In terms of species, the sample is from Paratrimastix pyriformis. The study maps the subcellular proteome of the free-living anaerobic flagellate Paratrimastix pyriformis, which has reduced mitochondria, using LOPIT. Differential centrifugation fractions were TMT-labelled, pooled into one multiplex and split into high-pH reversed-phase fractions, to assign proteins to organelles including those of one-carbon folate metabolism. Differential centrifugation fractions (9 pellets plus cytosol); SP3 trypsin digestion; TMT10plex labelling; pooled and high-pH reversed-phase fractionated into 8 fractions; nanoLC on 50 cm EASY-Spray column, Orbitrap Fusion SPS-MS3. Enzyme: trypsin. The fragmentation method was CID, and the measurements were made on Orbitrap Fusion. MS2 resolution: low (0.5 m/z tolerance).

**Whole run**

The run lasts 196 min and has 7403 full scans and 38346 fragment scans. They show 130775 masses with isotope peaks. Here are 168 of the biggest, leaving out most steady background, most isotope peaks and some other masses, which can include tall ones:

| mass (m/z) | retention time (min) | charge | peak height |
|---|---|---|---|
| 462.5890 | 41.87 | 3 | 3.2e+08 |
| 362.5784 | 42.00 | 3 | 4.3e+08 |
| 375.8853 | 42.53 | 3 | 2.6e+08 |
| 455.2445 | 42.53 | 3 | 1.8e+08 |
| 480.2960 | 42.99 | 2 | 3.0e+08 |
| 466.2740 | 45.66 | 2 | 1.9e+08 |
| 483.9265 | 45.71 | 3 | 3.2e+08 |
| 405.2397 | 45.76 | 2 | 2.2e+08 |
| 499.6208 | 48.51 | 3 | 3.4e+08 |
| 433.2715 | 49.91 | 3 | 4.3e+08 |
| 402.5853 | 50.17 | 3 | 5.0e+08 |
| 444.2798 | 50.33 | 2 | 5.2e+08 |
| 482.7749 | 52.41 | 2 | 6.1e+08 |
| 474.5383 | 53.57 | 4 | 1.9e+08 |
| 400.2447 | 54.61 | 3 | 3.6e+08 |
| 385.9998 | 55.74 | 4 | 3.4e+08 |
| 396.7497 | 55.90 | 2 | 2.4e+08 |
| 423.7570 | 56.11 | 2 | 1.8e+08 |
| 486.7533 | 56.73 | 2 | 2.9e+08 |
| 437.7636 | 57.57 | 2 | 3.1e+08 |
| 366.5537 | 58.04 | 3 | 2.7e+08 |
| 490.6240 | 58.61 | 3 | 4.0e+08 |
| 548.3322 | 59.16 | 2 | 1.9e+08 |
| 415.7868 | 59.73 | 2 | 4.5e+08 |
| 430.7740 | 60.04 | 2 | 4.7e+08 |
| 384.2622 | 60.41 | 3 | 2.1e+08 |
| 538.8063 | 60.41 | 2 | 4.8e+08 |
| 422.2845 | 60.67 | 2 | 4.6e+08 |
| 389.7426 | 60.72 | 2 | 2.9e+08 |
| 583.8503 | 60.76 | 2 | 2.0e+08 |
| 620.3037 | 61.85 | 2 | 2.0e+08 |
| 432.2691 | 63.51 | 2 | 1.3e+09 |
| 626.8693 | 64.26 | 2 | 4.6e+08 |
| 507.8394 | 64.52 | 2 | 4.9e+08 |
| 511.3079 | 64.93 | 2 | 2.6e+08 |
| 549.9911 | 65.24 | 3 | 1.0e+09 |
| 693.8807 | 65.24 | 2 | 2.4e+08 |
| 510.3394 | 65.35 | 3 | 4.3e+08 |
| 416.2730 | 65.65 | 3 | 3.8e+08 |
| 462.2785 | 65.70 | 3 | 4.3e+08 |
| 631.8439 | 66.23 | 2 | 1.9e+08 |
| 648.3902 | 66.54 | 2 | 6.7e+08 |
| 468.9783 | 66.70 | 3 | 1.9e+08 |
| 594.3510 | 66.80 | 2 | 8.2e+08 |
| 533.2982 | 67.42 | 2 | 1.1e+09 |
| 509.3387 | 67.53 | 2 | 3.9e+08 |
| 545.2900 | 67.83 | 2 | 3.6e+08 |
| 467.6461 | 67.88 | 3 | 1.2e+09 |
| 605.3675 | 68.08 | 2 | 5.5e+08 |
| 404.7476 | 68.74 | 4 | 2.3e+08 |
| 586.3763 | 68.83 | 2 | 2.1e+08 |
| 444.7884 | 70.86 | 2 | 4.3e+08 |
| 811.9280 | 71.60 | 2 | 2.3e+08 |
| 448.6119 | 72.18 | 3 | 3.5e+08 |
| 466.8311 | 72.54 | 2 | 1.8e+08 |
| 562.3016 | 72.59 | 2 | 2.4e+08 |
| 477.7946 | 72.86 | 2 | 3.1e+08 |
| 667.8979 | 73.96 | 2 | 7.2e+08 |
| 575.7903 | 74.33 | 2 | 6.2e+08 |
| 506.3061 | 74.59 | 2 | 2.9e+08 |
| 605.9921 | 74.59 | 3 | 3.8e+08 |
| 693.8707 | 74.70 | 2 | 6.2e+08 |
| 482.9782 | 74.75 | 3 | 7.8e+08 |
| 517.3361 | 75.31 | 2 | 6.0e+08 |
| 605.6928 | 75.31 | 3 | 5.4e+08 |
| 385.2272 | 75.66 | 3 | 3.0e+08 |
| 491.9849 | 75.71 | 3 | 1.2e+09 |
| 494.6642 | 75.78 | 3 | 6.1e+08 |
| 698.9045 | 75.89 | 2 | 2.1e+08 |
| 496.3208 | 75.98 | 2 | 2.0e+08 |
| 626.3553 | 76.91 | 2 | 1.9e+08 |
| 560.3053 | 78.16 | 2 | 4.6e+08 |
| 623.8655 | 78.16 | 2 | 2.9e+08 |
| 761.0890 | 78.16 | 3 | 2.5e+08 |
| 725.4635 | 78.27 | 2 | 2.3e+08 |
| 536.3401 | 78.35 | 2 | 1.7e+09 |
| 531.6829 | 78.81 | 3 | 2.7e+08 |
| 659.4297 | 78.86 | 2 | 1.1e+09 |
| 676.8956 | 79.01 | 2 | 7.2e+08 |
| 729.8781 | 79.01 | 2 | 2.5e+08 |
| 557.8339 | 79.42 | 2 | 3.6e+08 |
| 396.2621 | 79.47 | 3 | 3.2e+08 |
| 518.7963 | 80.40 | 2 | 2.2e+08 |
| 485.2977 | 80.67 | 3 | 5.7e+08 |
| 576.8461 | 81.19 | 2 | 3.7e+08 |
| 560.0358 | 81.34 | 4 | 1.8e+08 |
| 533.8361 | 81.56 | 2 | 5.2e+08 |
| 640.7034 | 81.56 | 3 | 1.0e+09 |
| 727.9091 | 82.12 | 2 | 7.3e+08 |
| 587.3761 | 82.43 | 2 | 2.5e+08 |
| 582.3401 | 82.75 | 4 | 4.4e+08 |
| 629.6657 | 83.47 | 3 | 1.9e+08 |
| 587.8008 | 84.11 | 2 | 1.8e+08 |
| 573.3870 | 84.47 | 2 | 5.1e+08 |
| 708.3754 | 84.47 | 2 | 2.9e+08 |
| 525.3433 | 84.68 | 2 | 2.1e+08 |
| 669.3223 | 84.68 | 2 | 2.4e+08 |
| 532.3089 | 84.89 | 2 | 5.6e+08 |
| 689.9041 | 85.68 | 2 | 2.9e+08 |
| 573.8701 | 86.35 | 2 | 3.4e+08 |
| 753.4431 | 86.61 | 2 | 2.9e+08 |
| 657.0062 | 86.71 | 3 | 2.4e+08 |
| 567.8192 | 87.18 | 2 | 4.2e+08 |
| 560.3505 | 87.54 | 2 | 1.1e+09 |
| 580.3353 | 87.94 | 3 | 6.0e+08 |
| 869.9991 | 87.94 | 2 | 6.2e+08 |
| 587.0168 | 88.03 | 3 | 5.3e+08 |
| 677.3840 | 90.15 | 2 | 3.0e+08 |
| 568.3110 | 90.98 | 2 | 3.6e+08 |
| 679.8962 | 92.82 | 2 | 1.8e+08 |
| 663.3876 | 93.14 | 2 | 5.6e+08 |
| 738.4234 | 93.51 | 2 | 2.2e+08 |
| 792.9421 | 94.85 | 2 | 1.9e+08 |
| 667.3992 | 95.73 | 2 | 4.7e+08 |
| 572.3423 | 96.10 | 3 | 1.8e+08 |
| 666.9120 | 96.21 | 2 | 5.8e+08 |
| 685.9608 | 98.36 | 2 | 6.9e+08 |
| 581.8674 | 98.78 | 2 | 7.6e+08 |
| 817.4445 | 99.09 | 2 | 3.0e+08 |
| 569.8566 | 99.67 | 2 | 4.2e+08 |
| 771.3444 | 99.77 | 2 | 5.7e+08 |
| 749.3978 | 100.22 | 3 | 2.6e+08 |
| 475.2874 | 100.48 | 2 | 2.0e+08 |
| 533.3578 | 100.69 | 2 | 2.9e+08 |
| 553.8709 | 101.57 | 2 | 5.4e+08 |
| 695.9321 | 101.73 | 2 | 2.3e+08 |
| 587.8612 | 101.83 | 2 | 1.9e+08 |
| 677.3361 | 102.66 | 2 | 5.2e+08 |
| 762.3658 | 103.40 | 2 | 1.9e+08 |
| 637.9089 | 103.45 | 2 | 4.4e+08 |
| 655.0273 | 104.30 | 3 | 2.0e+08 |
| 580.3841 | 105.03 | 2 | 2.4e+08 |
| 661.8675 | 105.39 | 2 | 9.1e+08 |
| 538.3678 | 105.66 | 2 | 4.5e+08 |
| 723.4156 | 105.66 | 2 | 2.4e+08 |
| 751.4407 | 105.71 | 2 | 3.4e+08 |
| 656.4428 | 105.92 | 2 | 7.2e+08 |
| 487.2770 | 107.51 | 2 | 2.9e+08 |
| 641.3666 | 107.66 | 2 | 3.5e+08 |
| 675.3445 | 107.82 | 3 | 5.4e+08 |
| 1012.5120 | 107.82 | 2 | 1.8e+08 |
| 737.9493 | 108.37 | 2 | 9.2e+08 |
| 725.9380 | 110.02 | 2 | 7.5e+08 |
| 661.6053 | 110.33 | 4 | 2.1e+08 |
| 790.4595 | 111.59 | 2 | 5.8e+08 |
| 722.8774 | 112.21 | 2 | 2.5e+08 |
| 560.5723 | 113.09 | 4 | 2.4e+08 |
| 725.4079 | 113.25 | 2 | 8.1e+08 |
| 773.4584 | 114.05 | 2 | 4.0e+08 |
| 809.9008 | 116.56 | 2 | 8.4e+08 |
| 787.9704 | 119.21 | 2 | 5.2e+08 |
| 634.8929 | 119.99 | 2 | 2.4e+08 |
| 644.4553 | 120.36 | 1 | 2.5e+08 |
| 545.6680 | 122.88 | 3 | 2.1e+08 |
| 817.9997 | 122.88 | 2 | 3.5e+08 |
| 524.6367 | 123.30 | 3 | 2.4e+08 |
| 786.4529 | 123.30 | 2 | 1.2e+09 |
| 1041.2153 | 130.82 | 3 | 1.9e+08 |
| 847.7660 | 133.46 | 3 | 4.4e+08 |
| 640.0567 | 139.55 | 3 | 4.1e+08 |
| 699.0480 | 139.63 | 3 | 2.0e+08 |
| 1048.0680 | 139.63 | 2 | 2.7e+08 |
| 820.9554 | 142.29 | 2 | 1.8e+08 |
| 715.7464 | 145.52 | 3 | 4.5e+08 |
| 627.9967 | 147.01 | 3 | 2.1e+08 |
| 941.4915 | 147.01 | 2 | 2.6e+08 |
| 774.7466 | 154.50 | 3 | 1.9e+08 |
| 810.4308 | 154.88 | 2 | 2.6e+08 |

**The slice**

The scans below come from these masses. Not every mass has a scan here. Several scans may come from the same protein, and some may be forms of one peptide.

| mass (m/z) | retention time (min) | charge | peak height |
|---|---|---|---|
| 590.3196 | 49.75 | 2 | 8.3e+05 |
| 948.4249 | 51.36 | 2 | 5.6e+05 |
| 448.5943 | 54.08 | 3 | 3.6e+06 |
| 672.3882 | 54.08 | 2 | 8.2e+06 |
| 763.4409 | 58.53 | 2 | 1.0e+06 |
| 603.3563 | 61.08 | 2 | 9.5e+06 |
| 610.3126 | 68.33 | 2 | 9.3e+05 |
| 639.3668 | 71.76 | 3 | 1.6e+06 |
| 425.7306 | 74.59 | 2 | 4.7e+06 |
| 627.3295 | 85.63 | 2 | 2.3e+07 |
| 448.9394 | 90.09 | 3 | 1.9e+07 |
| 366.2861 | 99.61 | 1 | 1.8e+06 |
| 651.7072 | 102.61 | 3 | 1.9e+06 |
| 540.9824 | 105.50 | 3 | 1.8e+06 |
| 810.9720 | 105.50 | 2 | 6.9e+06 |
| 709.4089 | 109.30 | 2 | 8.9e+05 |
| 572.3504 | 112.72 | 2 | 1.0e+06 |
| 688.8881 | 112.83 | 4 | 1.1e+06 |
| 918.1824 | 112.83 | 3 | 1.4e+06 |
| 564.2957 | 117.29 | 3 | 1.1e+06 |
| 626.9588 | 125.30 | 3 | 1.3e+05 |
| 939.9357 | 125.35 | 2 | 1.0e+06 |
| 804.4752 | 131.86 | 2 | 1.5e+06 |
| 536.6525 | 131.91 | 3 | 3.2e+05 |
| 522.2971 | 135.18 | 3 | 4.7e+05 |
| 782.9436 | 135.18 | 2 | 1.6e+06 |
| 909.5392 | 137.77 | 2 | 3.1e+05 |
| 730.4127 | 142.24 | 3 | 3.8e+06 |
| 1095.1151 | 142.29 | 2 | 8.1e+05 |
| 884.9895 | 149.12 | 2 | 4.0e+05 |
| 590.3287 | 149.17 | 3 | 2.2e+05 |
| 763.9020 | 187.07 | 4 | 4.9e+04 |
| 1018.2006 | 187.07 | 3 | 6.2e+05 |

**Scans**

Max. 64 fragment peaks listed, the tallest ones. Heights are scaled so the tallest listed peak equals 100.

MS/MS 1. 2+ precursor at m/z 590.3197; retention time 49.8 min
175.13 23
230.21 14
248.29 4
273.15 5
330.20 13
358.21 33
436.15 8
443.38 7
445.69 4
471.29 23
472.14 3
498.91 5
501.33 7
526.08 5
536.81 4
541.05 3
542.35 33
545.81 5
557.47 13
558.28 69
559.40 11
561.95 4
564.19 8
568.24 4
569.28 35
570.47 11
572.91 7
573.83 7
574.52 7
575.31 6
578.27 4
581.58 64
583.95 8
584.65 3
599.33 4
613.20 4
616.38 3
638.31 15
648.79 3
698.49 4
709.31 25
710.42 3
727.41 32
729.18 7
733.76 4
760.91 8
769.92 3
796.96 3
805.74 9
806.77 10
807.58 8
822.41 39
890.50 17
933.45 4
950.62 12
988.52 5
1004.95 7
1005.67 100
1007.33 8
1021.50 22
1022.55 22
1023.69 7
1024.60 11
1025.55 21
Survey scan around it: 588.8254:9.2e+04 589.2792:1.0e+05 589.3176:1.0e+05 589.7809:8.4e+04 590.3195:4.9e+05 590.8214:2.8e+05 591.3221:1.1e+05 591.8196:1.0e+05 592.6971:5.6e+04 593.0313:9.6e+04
Fragment annotation:
mz,ion
175.13,y1 +R
638.31,y5
709.31,y6 +A
822.41,y7 +L
358.21,b1 +(+229.16)-Q
471.29,b2 +L
542.35,b3 +A
599.33,b4 +G
727.41,b5 +Q
890.50,b6 +Y
1005.67,b7 +D
273.15,y2-NH3
436.15,y3-NH3
564.19,y4-NH3
988.52,b7-NH3
330.20,a1
443.38,a2
581.58,p-H2O^2
472.14,b2 M+1
Candidates:
1) (+229.16)-QLAGQYDR [confident]

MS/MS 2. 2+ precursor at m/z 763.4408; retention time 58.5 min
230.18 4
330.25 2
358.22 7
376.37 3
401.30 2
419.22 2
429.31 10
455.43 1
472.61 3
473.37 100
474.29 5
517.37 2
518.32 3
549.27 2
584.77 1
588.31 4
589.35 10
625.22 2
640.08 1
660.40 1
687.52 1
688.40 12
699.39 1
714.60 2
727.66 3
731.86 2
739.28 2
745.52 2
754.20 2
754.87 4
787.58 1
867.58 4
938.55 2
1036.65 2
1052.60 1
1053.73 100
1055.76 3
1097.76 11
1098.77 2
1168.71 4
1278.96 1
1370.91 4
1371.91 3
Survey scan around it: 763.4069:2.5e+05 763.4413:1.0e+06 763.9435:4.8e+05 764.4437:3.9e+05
Fragment annotation:
mz,ion
376.37,y1 +K(+229.16)
473.37,y2 +P
588.31,y3 +D
472.61,y7^2
1097.76,y9 +PG
1168.71,y10 +A
429.31,b2 +(+229.16)-QA
867.58,b7
938.55,b8 +A
1053.73,b9 +D
1036.65,b9-NH3
330.25,a1
401.30,a2
474.29,y2 M+1
1098.77,y9 M+1
Candidates:
1) (+229.16)-QAPGGVQADPK(+229.16) [confident]

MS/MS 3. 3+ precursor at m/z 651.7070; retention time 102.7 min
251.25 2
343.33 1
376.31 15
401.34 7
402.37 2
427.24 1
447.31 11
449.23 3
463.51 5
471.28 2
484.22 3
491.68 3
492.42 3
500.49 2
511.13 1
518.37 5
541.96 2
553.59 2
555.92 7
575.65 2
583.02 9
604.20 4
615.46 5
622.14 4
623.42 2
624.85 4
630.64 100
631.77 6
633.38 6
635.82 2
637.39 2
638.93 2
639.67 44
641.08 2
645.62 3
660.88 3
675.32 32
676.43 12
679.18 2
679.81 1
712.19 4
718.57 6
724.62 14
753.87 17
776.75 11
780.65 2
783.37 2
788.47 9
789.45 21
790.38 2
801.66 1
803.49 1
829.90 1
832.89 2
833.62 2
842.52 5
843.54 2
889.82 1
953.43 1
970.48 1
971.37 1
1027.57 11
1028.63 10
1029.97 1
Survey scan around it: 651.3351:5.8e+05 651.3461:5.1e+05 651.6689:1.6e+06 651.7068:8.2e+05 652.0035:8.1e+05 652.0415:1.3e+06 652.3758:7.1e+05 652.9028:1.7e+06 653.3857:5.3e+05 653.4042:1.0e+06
Fragment annotation:
mz,ion
376.31,y1 +K(+229.16)
447.31,y2 +A
518.37,y3 +A
633.38,y4 +D
471.28,b2 +(+229.16)-LQ
724.62,b5 +PGV
660.88,b11^2
718.57,b12^2 +D
753.87,b13^2 +A
789.45,b14^2 +A
Candidates:
1) (+229.16)-LQPGVPEAEGLDAAK(+229.16) [probable]

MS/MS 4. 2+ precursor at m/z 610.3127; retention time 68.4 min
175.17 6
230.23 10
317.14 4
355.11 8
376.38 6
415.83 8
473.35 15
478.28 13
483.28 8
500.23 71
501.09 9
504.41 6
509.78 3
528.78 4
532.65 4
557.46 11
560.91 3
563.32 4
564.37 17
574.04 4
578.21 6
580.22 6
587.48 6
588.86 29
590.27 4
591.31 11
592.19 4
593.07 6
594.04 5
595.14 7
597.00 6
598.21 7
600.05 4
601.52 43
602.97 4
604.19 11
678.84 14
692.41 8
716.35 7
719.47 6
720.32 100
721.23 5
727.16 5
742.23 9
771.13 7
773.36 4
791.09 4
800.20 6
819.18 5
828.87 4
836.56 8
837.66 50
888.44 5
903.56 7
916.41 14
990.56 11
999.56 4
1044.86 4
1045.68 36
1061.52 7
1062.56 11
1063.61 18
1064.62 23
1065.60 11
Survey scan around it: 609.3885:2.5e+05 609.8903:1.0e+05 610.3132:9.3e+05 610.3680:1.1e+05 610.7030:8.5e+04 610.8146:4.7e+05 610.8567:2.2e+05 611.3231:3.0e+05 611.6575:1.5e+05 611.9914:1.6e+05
Fragment annotation: no ion series assigned
Candidates: no reliable match

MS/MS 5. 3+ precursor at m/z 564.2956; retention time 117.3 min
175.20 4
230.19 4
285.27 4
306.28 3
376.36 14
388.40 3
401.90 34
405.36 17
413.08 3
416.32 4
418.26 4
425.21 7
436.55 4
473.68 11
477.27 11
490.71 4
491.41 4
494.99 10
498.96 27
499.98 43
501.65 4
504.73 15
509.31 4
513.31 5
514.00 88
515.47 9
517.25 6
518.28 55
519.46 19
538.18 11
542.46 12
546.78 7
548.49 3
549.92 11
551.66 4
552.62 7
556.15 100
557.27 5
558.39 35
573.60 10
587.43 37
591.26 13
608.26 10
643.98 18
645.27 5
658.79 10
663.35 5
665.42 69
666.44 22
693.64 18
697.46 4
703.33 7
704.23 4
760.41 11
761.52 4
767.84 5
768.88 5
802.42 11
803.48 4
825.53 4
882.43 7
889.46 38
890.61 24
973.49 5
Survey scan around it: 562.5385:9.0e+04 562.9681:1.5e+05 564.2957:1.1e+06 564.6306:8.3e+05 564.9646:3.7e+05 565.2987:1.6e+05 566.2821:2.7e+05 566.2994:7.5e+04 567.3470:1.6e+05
Fragment annotation:
mz,ion
175.20,y1 +R
306.28,y2 +M
405.36,y3 +V
518.28,y4 +I
665.42,y5 +F
802.42,y6 +H
401.90,y6^2
494.99,y8^2 +GE
416.32,b1 +(+229.16)-W
517.25,b2 +T
703.33,b3 +W
760.41,b4 +G
889.46,b5 +E
514.00,b6^2 +H
587.43,b7^2 +F
643.98,b8^2 +I
693.64,b9^2 +V
504.73,b6-H2O^2
558.39,p-H2O^3
519.46,y4 M+1
666.44,y5 M+1
704.23,b3 M+1
761.52,b4 M+1
803.48,y6 M+1
890.61,b5 M+1
Candidates:
1) (+229.16)-WTWGEHFIVMR [confident]

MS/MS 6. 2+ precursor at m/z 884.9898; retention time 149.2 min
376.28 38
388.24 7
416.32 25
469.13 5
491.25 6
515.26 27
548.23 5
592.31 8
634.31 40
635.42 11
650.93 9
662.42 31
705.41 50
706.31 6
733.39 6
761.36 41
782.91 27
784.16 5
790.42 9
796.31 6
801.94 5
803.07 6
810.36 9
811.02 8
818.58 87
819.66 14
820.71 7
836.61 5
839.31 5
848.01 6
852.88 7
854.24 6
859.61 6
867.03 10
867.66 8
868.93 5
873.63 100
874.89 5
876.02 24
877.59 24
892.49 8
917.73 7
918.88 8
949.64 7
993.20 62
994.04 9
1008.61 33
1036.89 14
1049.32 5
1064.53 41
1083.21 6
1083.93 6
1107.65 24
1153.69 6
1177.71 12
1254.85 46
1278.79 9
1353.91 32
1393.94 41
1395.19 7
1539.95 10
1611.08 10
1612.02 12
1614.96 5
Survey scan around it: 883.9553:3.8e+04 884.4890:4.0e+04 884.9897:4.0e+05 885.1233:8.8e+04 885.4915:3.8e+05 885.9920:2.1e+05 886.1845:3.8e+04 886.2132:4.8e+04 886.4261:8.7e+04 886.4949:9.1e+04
Fragment annotation:
mz,ion
376.28,y1 +K(+229.16)
491.25,y2 +D
592.31,y3 +T
705.41,y4 +L
877.59,y6 +GD
1008.61,y7 +M
1107.65,y8 +V
1254.85,y9 +F
1353.91,y10 +V
416.32,b1 +(+229.16)-W
515.26,b2 +V
662.42,b3 +F
761.36,b4 +V
892.49,b5 +M
949.64,b6 +G
1064.53,b7 +D
1177.71,b8 +L
1278.79,b9 +T
1393.94,b10 +D
859.61,y6-H2O
388.24,a1
634.31,a3
733.39,a4
876.02,p-H2O^2
706.31,y4 M+1
Candidates:
1) (+229.16)-WVFVMGDLTDK(+229.16) [confident]

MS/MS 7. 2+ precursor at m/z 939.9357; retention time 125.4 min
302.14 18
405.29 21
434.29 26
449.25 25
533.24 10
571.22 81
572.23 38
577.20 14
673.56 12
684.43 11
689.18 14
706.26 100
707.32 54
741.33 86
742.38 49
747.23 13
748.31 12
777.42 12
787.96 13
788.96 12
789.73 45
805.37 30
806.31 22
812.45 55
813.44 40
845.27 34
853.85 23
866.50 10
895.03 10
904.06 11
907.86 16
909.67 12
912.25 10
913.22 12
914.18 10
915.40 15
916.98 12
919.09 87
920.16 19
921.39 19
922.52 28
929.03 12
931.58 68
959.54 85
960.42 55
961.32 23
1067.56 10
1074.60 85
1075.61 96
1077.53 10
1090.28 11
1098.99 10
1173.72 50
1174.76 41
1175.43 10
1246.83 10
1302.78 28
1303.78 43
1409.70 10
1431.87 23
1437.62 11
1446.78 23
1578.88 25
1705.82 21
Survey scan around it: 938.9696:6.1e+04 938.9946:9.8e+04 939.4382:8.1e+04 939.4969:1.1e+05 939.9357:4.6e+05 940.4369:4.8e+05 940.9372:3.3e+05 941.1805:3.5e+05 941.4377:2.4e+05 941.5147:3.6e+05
Fragment annotation:
mz,ion
434.29,y3 +C(+57.02)VR
571.22,y4 +H
684.43,y5 +L
741.33,y6 +G
812.45,y7 +A
959.54,y8 +F
1074.60,y9 +D
1173.72,y10 +V
1302.78,y11 +E
789.73,y13^2 +FQ
1705.82,y14 +Q
302.14,b2 +(+42.01)-MQ
449.25,b3 +F
577.20,b4 +Q
706.26,b5 +E
805.37,b6 +V
1067.56,b8 +DF
689.18,b5-NH3
777.42,a6
572.23,y4 M+1
707.32,b5 M+1
742.38,y6 M+1
960.42,y8 M+1
1174.76,y10 M+1
Candidates:
1) (+42.01)-MQFQEVDFAGLHC(+57.02)VR [confident]

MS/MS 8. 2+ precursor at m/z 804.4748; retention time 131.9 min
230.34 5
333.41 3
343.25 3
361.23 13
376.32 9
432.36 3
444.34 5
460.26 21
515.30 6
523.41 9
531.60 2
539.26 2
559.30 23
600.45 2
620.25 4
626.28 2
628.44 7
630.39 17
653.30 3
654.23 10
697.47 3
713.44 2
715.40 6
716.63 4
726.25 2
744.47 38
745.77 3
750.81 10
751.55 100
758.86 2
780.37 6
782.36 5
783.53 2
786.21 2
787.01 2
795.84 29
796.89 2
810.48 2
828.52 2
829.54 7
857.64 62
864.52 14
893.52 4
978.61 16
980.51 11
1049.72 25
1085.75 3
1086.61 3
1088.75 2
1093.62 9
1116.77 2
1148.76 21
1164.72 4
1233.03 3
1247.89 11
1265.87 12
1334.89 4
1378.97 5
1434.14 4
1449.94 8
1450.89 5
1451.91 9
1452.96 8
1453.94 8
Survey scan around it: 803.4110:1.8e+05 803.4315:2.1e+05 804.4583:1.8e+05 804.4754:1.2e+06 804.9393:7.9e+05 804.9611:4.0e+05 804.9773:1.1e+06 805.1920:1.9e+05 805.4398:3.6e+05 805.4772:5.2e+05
Fragment annotation:
mz,ion
376.32,y1 +K(+229.16)
523.41,y2 +F
654.23,y3 +M
751.55,y4 +P
864.52,y5 +I
978.61,y6 +N
1049.72,y7 +A
1148.76,y8 +V
1247.89,y9 +V
361.23,b1 +(+229.16)-M
460.26,b2 +V
559.30,b3 +V
630.39,b4 +A
744.47,b5 +N
857.64,b6 +I
1085.75,b8 +PM
333.41,a1
432.36,a2
829.54,a6
795.84,p-H2O^2
Candidates:
1) (+229.16)-MVVANIPMFK(+229.16) [confident]

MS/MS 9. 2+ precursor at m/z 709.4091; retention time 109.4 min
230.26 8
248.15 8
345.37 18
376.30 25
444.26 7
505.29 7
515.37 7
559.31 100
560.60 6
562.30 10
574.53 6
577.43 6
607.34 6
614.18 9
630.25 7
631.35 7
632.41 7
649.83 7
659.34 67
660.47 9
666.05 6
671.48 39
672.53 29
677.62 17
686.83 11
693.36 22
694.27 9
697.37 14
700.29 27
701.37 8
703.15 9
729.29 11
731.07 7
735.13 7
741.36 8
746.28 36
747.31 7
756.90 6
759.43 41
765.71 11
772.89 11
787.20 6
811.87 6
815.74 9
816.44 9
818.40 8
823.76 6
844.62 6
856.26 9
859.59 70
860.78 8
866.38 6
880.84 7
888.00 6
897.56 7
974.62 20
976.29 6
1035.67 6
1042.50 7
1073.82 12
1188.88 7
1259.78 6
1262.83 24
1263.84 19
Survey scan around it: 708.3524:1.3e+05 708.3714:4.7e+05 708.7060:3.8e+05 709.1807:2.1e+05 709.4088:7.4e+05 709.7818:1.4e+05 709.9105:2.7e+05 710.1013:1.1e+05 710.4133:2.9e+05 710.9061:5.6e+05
Fragment annotation:
mz,ion
376.30,y1 +K(+229.16)
562.30,y2 +W
659.34,y3 +P
746.28,y4 +S
859.59,y5 +L
974.62,y6 +D
1073.82,y7 +V
345.37,b1 +(+229.16)-D
444.26,b2 +V
559.31,b3 +D
759.43,b5 +LS
856.26,b6 +P
1042.50,b7 +W
741.36,b5-H2O
700.29,p-H2O^2
660.47,y3 M+1
747.31,y4 M+1
860.78,y5 M+1
Candidates:
1) (+229.16)-DVDLSPWK(+229.16) [confident]

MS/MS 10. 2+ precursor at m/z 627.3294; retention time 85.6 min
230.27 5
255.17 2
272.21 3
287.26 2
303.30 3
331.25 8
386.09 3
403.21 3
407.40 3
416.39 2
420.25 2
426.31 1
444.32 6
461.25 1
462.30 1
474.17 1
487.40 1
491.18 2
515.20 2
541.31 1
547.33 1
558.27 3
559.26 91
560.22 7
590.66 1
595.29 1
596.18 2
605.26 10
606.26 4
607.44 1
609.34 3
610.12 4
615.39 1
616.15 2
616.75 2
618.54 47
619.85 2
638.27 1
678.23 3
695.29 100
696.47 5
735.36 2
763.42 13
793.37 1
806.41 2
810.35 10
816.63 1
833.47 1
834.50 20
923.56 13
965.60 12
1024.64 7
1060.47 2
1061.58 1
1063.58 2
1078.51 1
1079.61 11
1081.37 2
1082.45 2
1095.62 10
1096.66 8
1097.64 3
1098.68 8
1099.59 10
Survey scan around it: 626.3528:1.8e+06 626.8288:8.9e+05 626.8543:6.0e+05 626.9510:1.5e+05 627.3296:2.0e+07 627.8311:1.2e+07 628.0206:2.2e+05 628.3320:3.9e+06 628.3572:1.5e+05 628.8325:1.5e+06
Fragment annotation:
mz,ion
420.25,y3 +MNR
695.29,y6 +GFA
810.35,y7 +D
923.56,y8 +I
331.25,b1 +(+229.16)-T
444.32,b2 +I
559.26,b3 +D
763.42,b5 +GF
834.50,b6 +A
965.60,b7 +M
1079.61,b8 +N
272.21,y2-NH3
403.21,y3-NH3
678.23,y6-NH3
303.30,a1
735.36,a5
618.54,p-H2O^2
560.22,b3 M+1
696.47,y6 M+1
Candidates:
1) (+229.16)-TIDGFAMNR [confident]

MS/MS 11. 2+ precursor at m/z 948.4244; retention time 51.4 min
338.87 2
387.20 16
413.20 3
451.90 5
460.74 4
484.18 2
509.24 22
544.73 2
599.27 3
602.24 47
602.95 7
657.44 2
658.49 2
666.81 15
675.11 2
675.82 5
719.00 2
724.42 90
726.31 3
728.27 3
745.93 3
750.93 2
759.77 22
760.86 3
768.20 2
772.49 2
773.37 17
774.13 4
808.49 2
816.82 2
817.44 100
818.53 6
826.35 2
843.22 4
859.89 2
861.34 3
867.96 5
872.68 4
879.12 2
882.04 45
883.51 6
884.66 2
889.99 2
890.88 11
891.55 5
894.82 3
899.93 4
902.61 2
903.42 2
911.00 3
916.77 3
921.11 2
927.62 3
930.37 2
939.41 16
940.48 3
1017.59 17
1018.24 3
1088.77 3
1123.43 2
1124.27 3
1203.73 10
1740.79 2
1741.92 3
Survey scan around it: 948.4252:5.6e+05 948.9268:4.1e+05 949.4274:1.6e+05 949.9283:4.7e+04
Fragment annotation:
mz,ion
1123.43,y10
658.49,b2 +(+229.16)-AK(+229.16)
773.37,b3 +D
902.61,b4 +E
1017.59,b5 +D
1088.77,b6 +A
1203.73,b7 +D
602.24,b7^2
666.81,b8^2 +E
724.42,b9^2 +D
759.77,b10^2 +A
817.44,b11^2 +D
882.04,b12^2 +E
861.34,y8-H2O
939.41,p-H2O^2
Candidates:
1) (+229.16)-AK(+229.16)DEDADEDADED [confident]

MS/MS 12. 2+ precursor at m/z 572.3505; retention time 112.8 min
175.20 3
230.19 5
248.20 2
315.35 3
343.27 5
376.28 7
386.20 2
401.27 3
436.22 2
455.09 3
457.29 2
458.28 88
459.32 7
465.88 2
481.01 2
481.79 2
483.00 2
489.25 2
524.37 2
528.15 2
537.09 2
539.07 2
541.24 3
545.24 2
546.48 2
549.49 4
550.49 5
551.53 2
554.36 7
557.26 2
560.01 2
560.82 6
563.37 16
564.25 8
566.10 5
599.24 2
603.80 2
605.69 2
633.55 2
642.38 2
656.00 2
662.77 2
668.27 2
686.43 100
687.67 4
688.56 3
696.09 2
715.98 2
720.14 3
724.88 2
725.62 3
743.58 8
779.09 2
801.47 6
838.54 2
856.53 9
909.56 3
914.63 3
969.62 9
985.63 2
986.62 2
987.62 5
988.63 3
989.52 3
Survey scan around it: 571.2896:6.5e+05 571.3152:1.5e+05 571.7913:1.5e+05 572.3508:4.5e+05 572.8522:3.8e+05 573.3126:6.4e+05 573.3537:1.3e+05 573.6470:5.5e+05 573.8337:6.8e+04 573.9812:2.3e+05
Fragment annotation:
mz,ion
175.20,y1 +R
401.27,y3 +IL
686.43,y6 +PTS
801.47,y7 +D
343.27,b1 +(+229.16)-L
458.28,b2 +D
743.58,b5 +PTS
856.53,b6 +I
969.62,b7 +L
838.54,b6-H2O
315.35,a1
563.37,p-H2O^2
459.32,b2 M+1
Candidates:
1) (+229.16)-LDPTSILR [likely]

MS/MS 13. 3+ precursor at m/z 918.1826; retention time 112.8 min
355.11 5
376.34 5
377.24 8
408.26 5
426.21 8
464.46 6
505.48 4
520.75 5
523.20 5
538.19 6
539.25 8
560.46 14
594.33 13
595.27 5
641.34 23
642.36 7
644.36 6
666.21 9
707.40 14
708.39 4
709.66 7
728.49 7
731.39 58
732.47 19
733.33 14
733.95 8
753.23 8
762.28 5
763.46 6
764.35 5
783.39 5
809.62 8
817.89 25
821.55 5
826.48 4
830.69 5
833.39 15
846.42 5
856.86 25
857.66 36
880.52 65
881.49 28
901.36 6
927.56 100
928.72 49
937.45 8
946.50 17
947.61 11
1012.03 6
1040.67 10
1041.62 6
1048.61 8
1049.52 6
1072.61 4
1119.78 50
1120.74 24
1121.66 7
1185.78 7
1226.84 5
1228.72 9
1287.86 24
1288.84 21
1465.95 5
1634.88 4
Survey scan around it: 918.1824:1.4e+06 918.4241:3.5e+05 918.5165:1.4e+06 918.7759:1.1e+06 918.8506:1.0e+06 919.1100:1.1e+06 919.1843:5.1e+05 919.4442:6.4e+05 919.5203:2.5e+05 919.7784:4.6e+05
Fragment annotation:
mz,ion
376.34,y1 +K(+229.16)
505.48,y2 +E
731.39,y4 +PE
927.56,y6 +PV
464.46,y6^2
1040.67,y7 +L
520.75,y7^2
1465.95,y12
817.89,y14^2 +PA
641.34,b5
809.62,b7 +PA
880.52,b8 +A
1048.61,b10 +PA
1119.78,b11 +A
560.46,b11^2
1287.86,b13 +PA
644.36,b13^2
728.49,b15^2 +PA
821.55,b17^2 +AD
856.86,b18^2 +A
642.36,b5 M+1
732.47,y4 M+1
881.49,b8 M+1
928.72,y6 M+1
1041.62,y7 M+1
1049.52,b10 M+1
1120.74,b11 M+1
1288.84,b13 M+1
Candidates:
1) (+229.16)-ATPAAPAAPAAPAPAADALPVPEEK(+229.16) [confident]

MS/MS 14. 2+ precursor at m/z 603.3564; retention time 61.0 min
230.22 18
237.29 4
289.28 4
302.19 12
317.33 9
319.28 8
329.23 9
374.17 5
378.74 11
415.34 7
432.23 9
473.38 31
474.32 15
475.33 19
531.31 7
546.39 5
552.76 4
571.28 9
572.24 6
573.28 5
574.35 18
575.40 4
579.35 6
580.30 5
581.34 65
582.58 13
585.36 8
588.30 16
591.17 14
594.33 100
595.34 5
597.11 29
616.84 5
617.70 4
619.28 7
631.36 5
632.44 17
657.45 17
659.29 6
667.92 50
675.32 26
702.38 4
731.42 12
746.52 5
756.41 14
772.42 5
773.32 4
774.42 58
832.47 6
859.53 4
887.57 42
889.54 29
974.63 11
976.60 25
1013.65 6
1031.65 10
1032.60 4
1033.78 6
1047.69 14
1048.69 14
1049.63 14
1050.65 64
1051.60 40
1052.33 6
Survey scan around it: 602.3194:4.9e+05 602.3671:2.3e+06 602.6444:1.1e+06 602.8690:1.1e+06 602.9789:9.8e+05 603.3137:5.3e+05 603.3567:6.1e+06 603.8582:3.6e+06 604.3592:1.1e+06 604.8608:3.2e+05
Fragment annotation:
mz,ion
319.28,y3 +SGR
432.23,y4 +I
531.31,y5 +V
632.44,y6 +T
731.42,y7 +V
832.47,y8 +T
889.54,y9 +G
317.33,b1 +(+229.16)-S
374.17,b2 +G
475.33,b3 +T
574.35,b4 +V
675.32,b5 +T
774.42,b6 +V
887.57,b7 +I
974.63,b8 +S
1031.65,b9 +G
302.19,y3-NH3
415.34,y4-NH3
657.45,b5-H2O
756.41,b6-H2O
1013.65,b9-H2O
289.28,a1
546.39,a4
746.52,a6
859.53,a7
594.33,p-H2O^2
575.40,b4 M+1
1032.60,b9 M+1
Candidates:
1) (+229.16)-SGTVTVISGR [confident]

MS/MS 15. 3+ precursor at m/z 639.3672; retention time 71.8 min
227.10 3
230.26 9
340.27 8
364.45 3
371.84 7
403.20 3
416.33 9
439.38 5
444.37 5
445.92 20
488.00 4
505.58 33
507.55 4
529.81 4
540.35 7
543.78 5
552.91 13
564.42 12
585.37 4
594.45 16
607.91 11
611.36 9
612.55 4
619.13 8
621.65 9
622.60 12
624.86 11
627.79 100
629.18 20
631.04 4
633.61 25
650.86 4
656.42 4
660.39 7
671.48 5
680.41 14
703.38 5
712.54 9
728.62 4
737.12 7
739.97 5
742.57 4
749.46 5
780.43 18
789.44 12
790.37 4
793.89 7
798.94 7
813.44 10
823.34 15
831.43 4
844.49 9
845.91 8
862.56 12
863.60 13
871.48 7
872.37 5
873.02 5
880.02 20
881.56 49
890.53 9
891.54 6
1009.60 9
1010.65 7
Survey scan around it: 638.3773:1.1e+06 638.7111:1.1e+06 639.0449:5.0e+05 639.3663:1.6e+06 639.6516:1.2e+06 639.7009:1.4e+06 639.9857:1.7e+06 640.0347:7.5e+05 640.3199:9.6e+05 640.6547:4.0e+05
Fragment annotation:
mz,ion
742.57,y4
507.55,y7^2 +AAE
564.42,y8^2 +N
737.12,y11^2 +SEE
444.37,b2 +(+229.16)-TL
660.39,b4 +SE
789.44,b5 +E
488.00,b7^2 +NA
823.34,b11^2
611.36,y3-H2O
862.56,b12-H2O^2
416.33,a2
629.18,y9^2 or y3
633.61,p-H2O^3
612.55,y3-H2O M+1
790.37,b5 M+1
Candidates:
1) (+229.16)-TLSEENAAEIK(+229.16)PR [confident]

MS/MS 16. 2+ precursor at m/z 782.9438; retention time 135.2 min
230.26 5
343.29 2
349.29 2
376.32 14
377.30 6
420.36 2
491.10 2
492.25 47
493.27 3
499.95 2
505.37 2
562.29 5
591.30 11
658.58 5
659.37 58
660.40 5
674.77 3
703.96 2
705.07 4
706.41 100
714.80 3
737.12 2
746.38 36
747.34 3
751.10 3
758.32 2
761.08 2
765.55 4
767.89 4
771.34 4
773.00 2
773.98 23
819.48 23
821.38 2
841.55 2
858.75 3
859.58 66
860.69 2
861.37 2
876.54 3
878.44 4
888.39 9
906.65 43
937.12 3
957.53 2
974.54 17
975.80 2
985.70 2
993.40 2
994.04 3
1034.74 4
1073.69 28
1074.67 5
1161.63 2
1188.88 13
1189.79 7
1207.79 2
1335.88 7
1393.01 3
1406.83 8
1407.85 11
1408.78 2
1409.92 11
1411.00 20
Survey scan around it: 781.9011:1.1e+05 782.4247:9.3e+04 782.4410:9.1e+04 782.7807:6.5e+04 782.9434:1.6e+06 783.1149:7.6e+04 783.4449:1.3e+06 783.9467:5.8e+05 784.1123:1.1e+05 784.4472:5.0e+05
Compared with scan 9, this peptide measures about 147.07 Da heavier. The peaks in common include that scan's y1, y2, y3, y4, y5, y6 and y7. Shifted by that mass: that scan's b1 to 492.25 (b2 here), b2 to 591.30 (b3 here), b3 to 706.41 (b4 here), b5 to 906.65 (b6 here).
Fragment annotation:
mz,ion
376.32,y1 +K(+229.16)
562.29,y2 +W
659.37,y3 +P
746.38,y4 +S
859.58,y5 +L
974.54,y6 +D
1073.69,y7 +V
1188.88,y8 +D
377.30,b1 +(+229.16)-F
492.25,b2 +D
591.30,b3 +V
706.41,b4 +D
819.48,b5 +L
906.65,b6 +S
841.55,y5-H2O
957.53,y6-NH3
888.39,b6-H2O
349.29,a1
1161.63,a8
773.98,p-H2O^2
493.27,b2 M+1
660.40,y3 M+1
747.34,y4 M+1
860.69,y5 M+1
1074.67,y7 M+1
Candidates:
1) (+229.16)-FDVDLSPWK(+229.16) [confident]

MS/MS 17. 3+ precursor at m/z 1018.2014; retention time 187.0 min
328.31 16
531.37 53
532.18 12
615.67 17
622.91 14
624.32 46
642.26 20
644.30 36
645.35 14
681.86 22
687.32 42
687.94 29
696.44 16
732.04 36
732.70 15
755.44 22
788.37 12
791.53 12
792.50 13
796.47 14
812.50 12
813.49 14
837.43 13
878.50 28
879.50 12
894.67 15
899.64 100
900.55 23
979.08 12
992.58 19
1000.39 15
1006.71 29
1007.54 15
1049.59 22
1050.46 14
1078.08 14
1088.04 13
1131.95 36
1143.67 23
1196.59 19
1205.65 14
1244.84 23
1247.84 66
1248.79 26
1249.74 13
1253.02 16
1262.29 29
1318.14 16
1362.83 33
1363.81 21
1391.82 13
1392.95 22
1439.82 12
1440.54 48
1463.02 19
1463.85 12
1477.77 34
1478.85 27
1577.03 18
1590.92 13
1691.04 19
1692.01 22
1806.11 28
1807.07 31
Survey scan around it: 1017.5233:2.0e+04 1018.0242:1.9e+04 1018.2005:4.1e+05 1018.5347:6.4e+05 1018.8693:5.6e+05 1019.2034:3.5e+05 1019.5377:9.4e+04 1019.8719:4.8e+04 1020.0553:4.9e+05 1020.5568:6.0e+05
Fragment annotation:
mz,ion
531.37,y4
644.30,y5 +I
791.53,y6 +F
878.50,y7 +S
992.58,y8 +N
1049.59,y9 +G
1247.84,y11 +PT
1362.83,y12 +D
681.86,y12^2
1477.77,y13 +D
1590.92,y14 +L
755.44,b5
812.50,b6 +G
899.64,b7 +S
1143.67,b9 +PF
1244.84,b10 +T
1391.82,b11 +F
1463.02,b12 +A
732.04,b12^2
1691.04,b14 +LD
1806.11,b15 +D
1088.04,b19^2
1131.95,b20^2 +S
1439.82,b25^2
894.67,b15-H2O^2
1253.02,b22-H2O^2
624.32,y11^2 or b4-H2O
532.18,y4 M+1
645.35,y5 M+1
879.50,y7 M+1
900.55,b7 M+1
1050.46,y9 M+1
1248.79,y11 M+1
1363.81,y12 M+1
1463.85,b12 M+1
1478.85,y13 M+1
1692.01,b14 M+1
1807.07,b15 M+1
Candidates:
1) (+229.16)-GLLELGSPFTFALDDPTGNSFIENLR [confident]

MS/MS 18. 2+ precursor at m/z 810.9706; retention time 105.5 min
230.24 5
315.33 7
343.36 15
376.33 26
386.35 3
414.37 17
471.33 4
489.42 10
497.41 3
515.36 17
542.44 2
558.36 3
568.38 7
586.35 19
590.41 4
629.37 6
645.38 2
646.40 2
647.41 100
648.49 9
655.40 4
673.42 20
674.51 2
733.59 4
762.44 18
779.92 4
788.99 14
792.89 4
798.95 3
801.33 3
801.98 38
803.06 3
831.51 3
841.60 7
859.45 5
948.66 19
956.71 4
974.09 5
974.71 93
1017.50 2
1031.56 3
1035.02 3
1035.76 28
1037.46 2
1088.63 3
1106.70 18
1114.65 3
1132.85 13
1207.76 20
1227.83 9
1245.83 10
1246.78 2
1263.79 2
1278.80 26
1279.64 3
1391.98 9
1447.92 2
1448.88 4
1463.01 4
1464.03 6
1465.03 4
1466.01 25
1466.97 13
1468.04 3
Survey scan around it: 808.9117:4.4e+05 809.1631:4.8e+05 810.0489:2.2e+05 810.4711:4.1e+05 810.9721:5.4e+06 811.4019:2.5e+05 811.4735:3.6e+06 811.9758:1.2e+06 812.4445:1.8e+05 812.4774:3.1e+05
Fragment annotation:
mz,ion
376.33,y1 +K(+229.16)
489.42,y2 +I
590.41,y3 +T
647.41,y4 +G
762.44,y5 +D
948.66,y6 +W
1035.76,y7 +S
1106.70,y8 +A
1207.76,y9 +T
1278.80,y10 +A
343.36,b1 +(+229.16)-L
414.37,b2 +A
515.36,b3 +T
586.35,b4 +A
673.42,b5 +S
859.45,b6 +W
974.71,b7 +D
1031.56,b8 +G
1132.85,b9 +T
1245.83,b10 +I
629.37,y4-H2O
1017.50,y7-H2O
1088.63,y8-H2O
497.41,b3-H2O
568.38,b4-H2O
655.40,b5-H2O
841.60,b6-H2O
956.71,b7-H2O
1114.65,b9-H2O
1227.83,b10-H2O
315.33,a1
386.35,a2
558.36,a4
831.51,a6
801.98,p-H2O^2
648.49,y4 M+1
674.51,b5 M+1
1246.78,b10 M+1
1279.64,y10 M+1
Candidates:
1) (+229.16)-LATASWDGTIK(+229.16) [confident]

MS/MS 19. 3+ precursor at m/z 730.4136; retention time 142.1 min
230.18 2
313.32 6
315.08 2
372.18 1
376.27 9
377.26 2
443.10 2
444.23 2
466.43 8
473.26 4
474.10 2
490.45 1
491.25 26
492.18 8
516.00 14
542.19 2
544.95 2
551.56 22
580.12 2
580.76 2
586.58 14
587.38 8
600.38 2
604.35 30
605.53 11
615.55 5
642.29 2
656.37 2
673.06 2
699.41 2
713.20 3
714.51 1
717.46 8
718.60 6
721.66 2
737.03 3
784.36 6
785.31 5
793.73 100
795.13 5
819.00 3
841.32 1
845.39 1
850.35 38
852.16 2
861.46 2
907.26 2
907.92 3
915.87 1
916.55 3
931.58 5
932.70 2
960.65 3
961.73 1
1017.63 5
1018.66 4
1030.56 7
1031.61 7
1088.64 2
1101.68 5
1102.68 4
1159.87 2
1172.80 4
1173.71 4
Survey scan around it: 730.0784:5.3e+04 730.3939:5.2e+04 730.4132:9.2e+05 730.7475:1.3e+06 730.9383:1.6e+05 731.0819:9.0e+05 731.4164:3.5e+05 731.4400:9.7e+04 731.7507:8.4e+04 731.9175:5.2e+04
Fragment annotation:
mz,ion
376.27,y1 +K(+229.16)
491.25,y2 +D
604.35,y3 +I
717.46,y4 +L
960.65,y6 +DQ
1017.63,y7 +G
1088.64,y8 +A
544.95,y8^2
444.23,b2 +(+229.16)-IT
931.58,b6
1030.56,b7 +V
516.00,b7^2
1101.68,b8 +A
551.56,b8^2
586.58,b9^2 +A
615.55,b10^2 +G
673.06,b11^2 +D
737.03,b12^2 +Q
793.73,b13^2 +L
850.35,b14^2 +I
473.26,y2-H2O
699.41,y4-H2O
377.26,y1 M+1
474.10,y2-H2O M+1
492.18,y2 M+1
605.53,y3 M+1
932.70,b6 M+1
961.73,y6 M+1
1018.66,y7 M+1
1102.68,b8 M+1
Candidates:
1) (+229.16)-ITPDQFVAAGDQLIDK(+229.16) [confident]

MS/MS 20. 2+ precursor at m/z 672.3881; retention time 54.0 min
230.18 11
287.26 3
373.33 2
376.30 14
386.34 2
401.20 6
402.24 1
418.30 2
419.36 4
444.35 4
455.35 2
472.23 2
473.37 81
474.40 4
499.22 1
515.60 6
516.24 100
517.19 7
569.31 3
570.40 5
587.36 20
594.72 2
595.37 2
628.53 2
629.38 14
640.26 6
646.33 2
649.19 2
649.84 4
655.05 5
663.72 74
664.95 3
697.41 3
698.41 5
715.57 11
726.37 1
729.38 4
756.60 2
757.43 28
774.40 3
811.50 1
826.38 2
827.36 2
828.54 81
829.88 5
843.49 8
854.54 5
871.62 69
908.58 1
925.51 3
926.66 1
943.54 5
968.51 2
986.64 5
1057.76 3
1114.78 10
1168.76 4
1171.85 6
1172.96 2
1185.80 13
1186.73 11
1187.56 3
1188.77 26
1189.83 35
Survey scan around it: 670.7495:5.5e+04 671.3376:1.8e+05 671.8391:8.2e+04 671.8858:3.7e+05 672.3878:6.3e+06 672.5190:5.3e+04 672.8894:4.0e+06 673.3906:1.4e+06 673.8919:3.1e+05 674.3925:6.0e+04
Fragment annotation:
mz,ion
376.30,y1 +K(+229.16)
473.37,y2 +P
587.36,y3 +N
715.57,y4 +Q
828.54,y5 +L
943.54,y6 +D
287.26,b1 +(+229.16)-G
401.20,b2 +N
516.24,b3 +D
629.38,b4 +L
757.43,b5 +Q
871.62,b6 +N
968.51,b7 +P
455.35,y2-H2O
569.31,y3-H2O
570.40,y3-NH3
697.41,y4-H2O
698.41,y4-NH3
925.51,y6-H2O
499.22,b3-NH3
854.54,b6-NH3
373.33,a2
843.49,a6
663.72,p-H2O^2
402.24,b2 M+1
474.40,y2 M+1
517.19,b3 M+1
926.66,y6-H2O M+1
Candidates:
1) (+229.16)-GNDLQNPK(+229.16) [confident]

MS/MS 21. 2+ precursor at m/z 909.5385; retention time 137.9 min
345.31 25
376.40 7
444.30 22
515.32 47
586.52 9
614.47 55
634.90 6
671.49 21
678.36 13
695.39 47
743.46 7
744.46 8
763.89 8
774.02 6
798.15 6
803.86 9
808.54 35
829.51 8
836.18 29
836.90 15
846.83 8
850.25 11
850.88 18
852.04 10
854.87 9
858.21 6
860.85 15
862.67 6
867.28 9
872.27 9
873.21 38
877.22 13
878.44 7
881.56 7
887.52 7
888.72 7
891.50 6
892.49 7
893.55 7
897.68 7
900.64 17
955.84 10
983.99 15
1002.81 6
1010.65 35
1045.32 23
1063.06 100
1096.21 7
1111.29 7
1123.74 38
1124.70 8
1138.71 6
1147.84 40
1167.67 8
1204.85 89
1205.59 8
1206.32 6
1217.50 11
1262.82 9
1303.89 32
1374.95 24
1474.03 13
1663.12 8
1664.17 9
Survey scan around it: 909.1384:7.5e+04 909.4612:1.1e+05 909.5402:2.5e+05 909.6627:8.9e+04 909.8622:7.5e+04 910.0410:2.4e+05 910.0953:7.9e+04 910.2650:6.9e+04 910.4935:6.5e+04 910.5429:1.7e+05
Fragment annotation:
mz,ion
695.39,y7
808.54,y8 +L
1147.84,y11 +PLE
1204.85,y12 +G
1303.89,y13 +V
1374.95,y14 +A
444.30,b2 +(+229.16)-DV
515.32,b3 +A
614.47,b4 +V
671.49,b5 +G
881.56,b7 +PL
1010.65,b8 +E
1123.74,b9 +L
678.36,y7-NH3
586.52,a4
345.31,b1 or y3
1474.03,y15 or b13
900.64,p-H2O^2
1124.70,b9 M+1
Candidates:
1) (+229.16)-DVAVGPLELPPVGGLR [confident]

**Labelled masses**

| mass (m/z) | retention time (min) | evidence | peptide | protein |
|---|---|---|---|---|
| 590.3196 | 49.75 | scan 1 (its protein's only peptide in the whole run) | (+229.16)-QLAGQYDR | Uncharacterized protein (A0ABQ8UPQ6) (rests on one peptide) |
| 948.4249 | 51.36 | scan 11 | (+229.16)-AK(+229.16)DEDADEDADED | SWIB/MDM2 and DEK domain protein (A0ABQ8UNX2) |
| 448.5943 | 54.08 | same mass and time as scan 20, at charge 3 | (+229.16)-GNDLQNPK(+229.16) | SWIB/MDM2 and DEK domain protein (A0ABQ8UNX2) |
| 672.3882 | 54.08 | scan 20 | (+229.16)-GNDLQNPK(+229.16) | SWIB/MDM2 and DEK domain protein (A0ABQ8UNX2) |
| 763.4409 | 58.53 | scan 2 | (+229.16)-QAPGGVQADPK(+229.16) | Pre-mRNA-processing factor 17 (A0ABQ8U971) |
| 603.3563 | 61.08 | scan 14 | (+229.16)-SGTVTVISGR | Pre-mRNA-processing factor 17 (A0ABQ8U971) |
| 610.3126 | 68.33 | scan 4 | not assigned | - |
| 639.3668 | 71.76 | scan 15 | (+229.16)-TLSEENAAEIK(+229.16)PR | SWIB/MDM2 and DEK domain protein (A0ABQ8UNX2) |
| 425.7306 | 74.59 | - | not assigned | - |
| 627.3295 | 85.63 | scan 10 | (+229.16)-TIDGFAMNR | SWIB/MDM2 and DEK domain protein (A0ABQ8UNX2) |
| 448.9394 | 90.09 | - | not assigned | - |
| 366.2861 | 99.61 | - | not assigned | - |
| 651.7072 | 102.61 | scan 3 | (+229.16)-LQPGVPEAEGLDAAK(+229.16) | Transport protein particle (TRAPP) component (A0ABQ8UJB8) |
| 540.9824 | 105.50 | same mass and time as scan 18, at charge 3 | (+229.16)-LATASWDGTIK(+229.16) | Pre-mRNA-processing factor 17 (A0ABQ8U971) |
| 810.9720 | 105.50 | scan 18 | (+229.16)-LATASWDGTIK(+229.16) | Pre-mRNA-processing factor 17 (A0ABQ8U971) |
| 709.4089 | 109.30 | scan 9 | (+229.16)-DVDLSPWK(+229.16) | SWIB/MDM2 and DEK domain protein (A0ABQ8UNX2) |
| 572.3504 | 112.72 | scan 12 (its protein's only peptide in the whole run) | (+229.16)-LDPTSILR (uncertain) | Ras-GAP domain-containing protein (A0ABQ8U2L4), if the peptide is right (rests on one peptide) |
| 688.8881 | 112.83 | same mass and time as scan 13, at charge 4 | (+229.16)-ATPAAPAAPAAPAPAADALPVPEEK(+229.16) | SWIB/MDM2 and DEK domain protein (A0ABQ8UNX2) |
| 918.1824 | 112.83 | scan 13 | (+229.16)-ATPAAPAAPAAPAPAADALPVPEEK(+229.16) | SWIB/MDM2 and DEK domain protein (A0ABQ8UNX2) |
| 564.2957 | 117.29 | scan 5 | (+229.16)-WTWGEHFIVMR | DUF4380 domain-containing protein (A0ABQ8UMW6) |
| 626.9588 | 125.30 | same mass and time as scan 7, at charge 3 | (+42.01)-MQFQEVDFAGLHC(+57.02)VR | DUF4380 domain-containing protein (A0ABQ8UMW6) |
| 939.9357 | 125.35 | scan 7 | (+42.01)-MQFQEVDFAGLHC(+57.02)VR | DUF4380 domain-containing protein (A0ABQ8UMW6) |
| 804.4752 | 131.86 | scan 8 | (+229.16)-MVVANIPMFK(+229.16) | Zinc finger protein ZPR1 (A0ABQ8UQF1) |
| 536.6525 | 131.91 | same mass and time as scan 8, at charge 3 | (+229.16)-MVVANIPMFK(+229.16) | Zinc finger protein ZPR1 (A0ABQ8UQF1) |
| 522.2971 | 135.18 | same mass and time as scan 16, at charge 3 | (+229.16)-FDVDLSPWK(+229.16) | SWIB/MDM2 and DEK domain protein (A0ABQ8UNX2) |
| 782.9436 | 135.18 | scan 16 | (+229.16)-FDVDLSPWK(+229.16) | SWIB/MDM2 and DEK domain protein (A0ABQ8UNX2) |
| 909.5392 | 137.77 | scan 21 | (+229.16)-DVAVGPLELPPVGGLR | Transport protein particle (TRAPP) component (A0ABQ8UJB8) |
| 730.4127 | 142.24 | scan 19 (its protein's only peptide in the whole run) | (+229.16)-ITPDQFVAAGDQLIDK(+229.16) | Autophagy-related protein 3 (A0ABQ8UVC1) (rests on one peptide) |
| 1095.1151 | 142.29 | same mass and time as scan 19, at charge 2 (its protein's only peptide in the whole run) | (+229.16)-ITPDQFVAAGDQLIDK(+229.16) | Autophagy-related protein 3 (A0ABQ8UVC1) (rests on one peptide) |
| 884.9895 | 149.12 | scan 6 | (+229.16)-WVFVMGDLTDK(+229.16) | Transport protein particle (TRAPP) component (A0ABQ8UJB8) |
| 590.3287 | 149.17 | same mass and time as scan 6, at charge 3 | (+229.16)-WVFVMGDLTDK(+229.16) | Transport protein particle (TRAPP) component (A0ABQ8UJB8) |
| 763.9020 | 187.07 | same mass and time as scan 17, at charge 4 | (+229.16)-GLLELGSPFTFALDDPTGNSFIENLR | Zinc finger protein ZPR1 (A0ABQ8UQF1) |
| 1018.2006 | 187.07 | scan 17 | (+229.16)-GLLELGSPFTFALDDPTGNSFIENLR | Zinc finger protein ZPR1 (A0ABQ8UQF1) |

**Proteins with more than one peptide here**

- Scans 2, 14 and 18: 3 peptides of Pre-mRNA-processing factor 17 (PAPYR_11508, A0ABQ8U971). These scans cover residues 159-169, 308-317 and 653-663 of its 666 residues.
- Scans 3, 6 and 21: 3 peptides of Transport protein particle (TRAPP) component (PAPYR_4871, A0ABQ8UJB8). These scans cover residues 67-77, 729-743 and 1386-1401 of its 1984 residues.
- Scans 5 and 7: 2 peptides of DUF4380 domain-containing protein (PAPYR_3142, A0ABQ8UMW6). These scans cover residues 1-15 and 186-196 of its 361 residues.
- Scans 8 and 17: 2 peptides of Zinc finger protein ZPR1 (PAPYR_5223, A0ABQ8UQF1). These scans cover residues 196-221 and 341-350 of its 555 residues.
- Scans 9, 10, 11, 13, 15, 16 and 20: 7 peptides of SWIB/MDM2 and DEK domain protein (PAPYR_3864, A0ABQ8UNX2). These scans cover residues 17-41, 71-79, 93-105, 227-234, 254-262 and 287-299 of its 299 residues.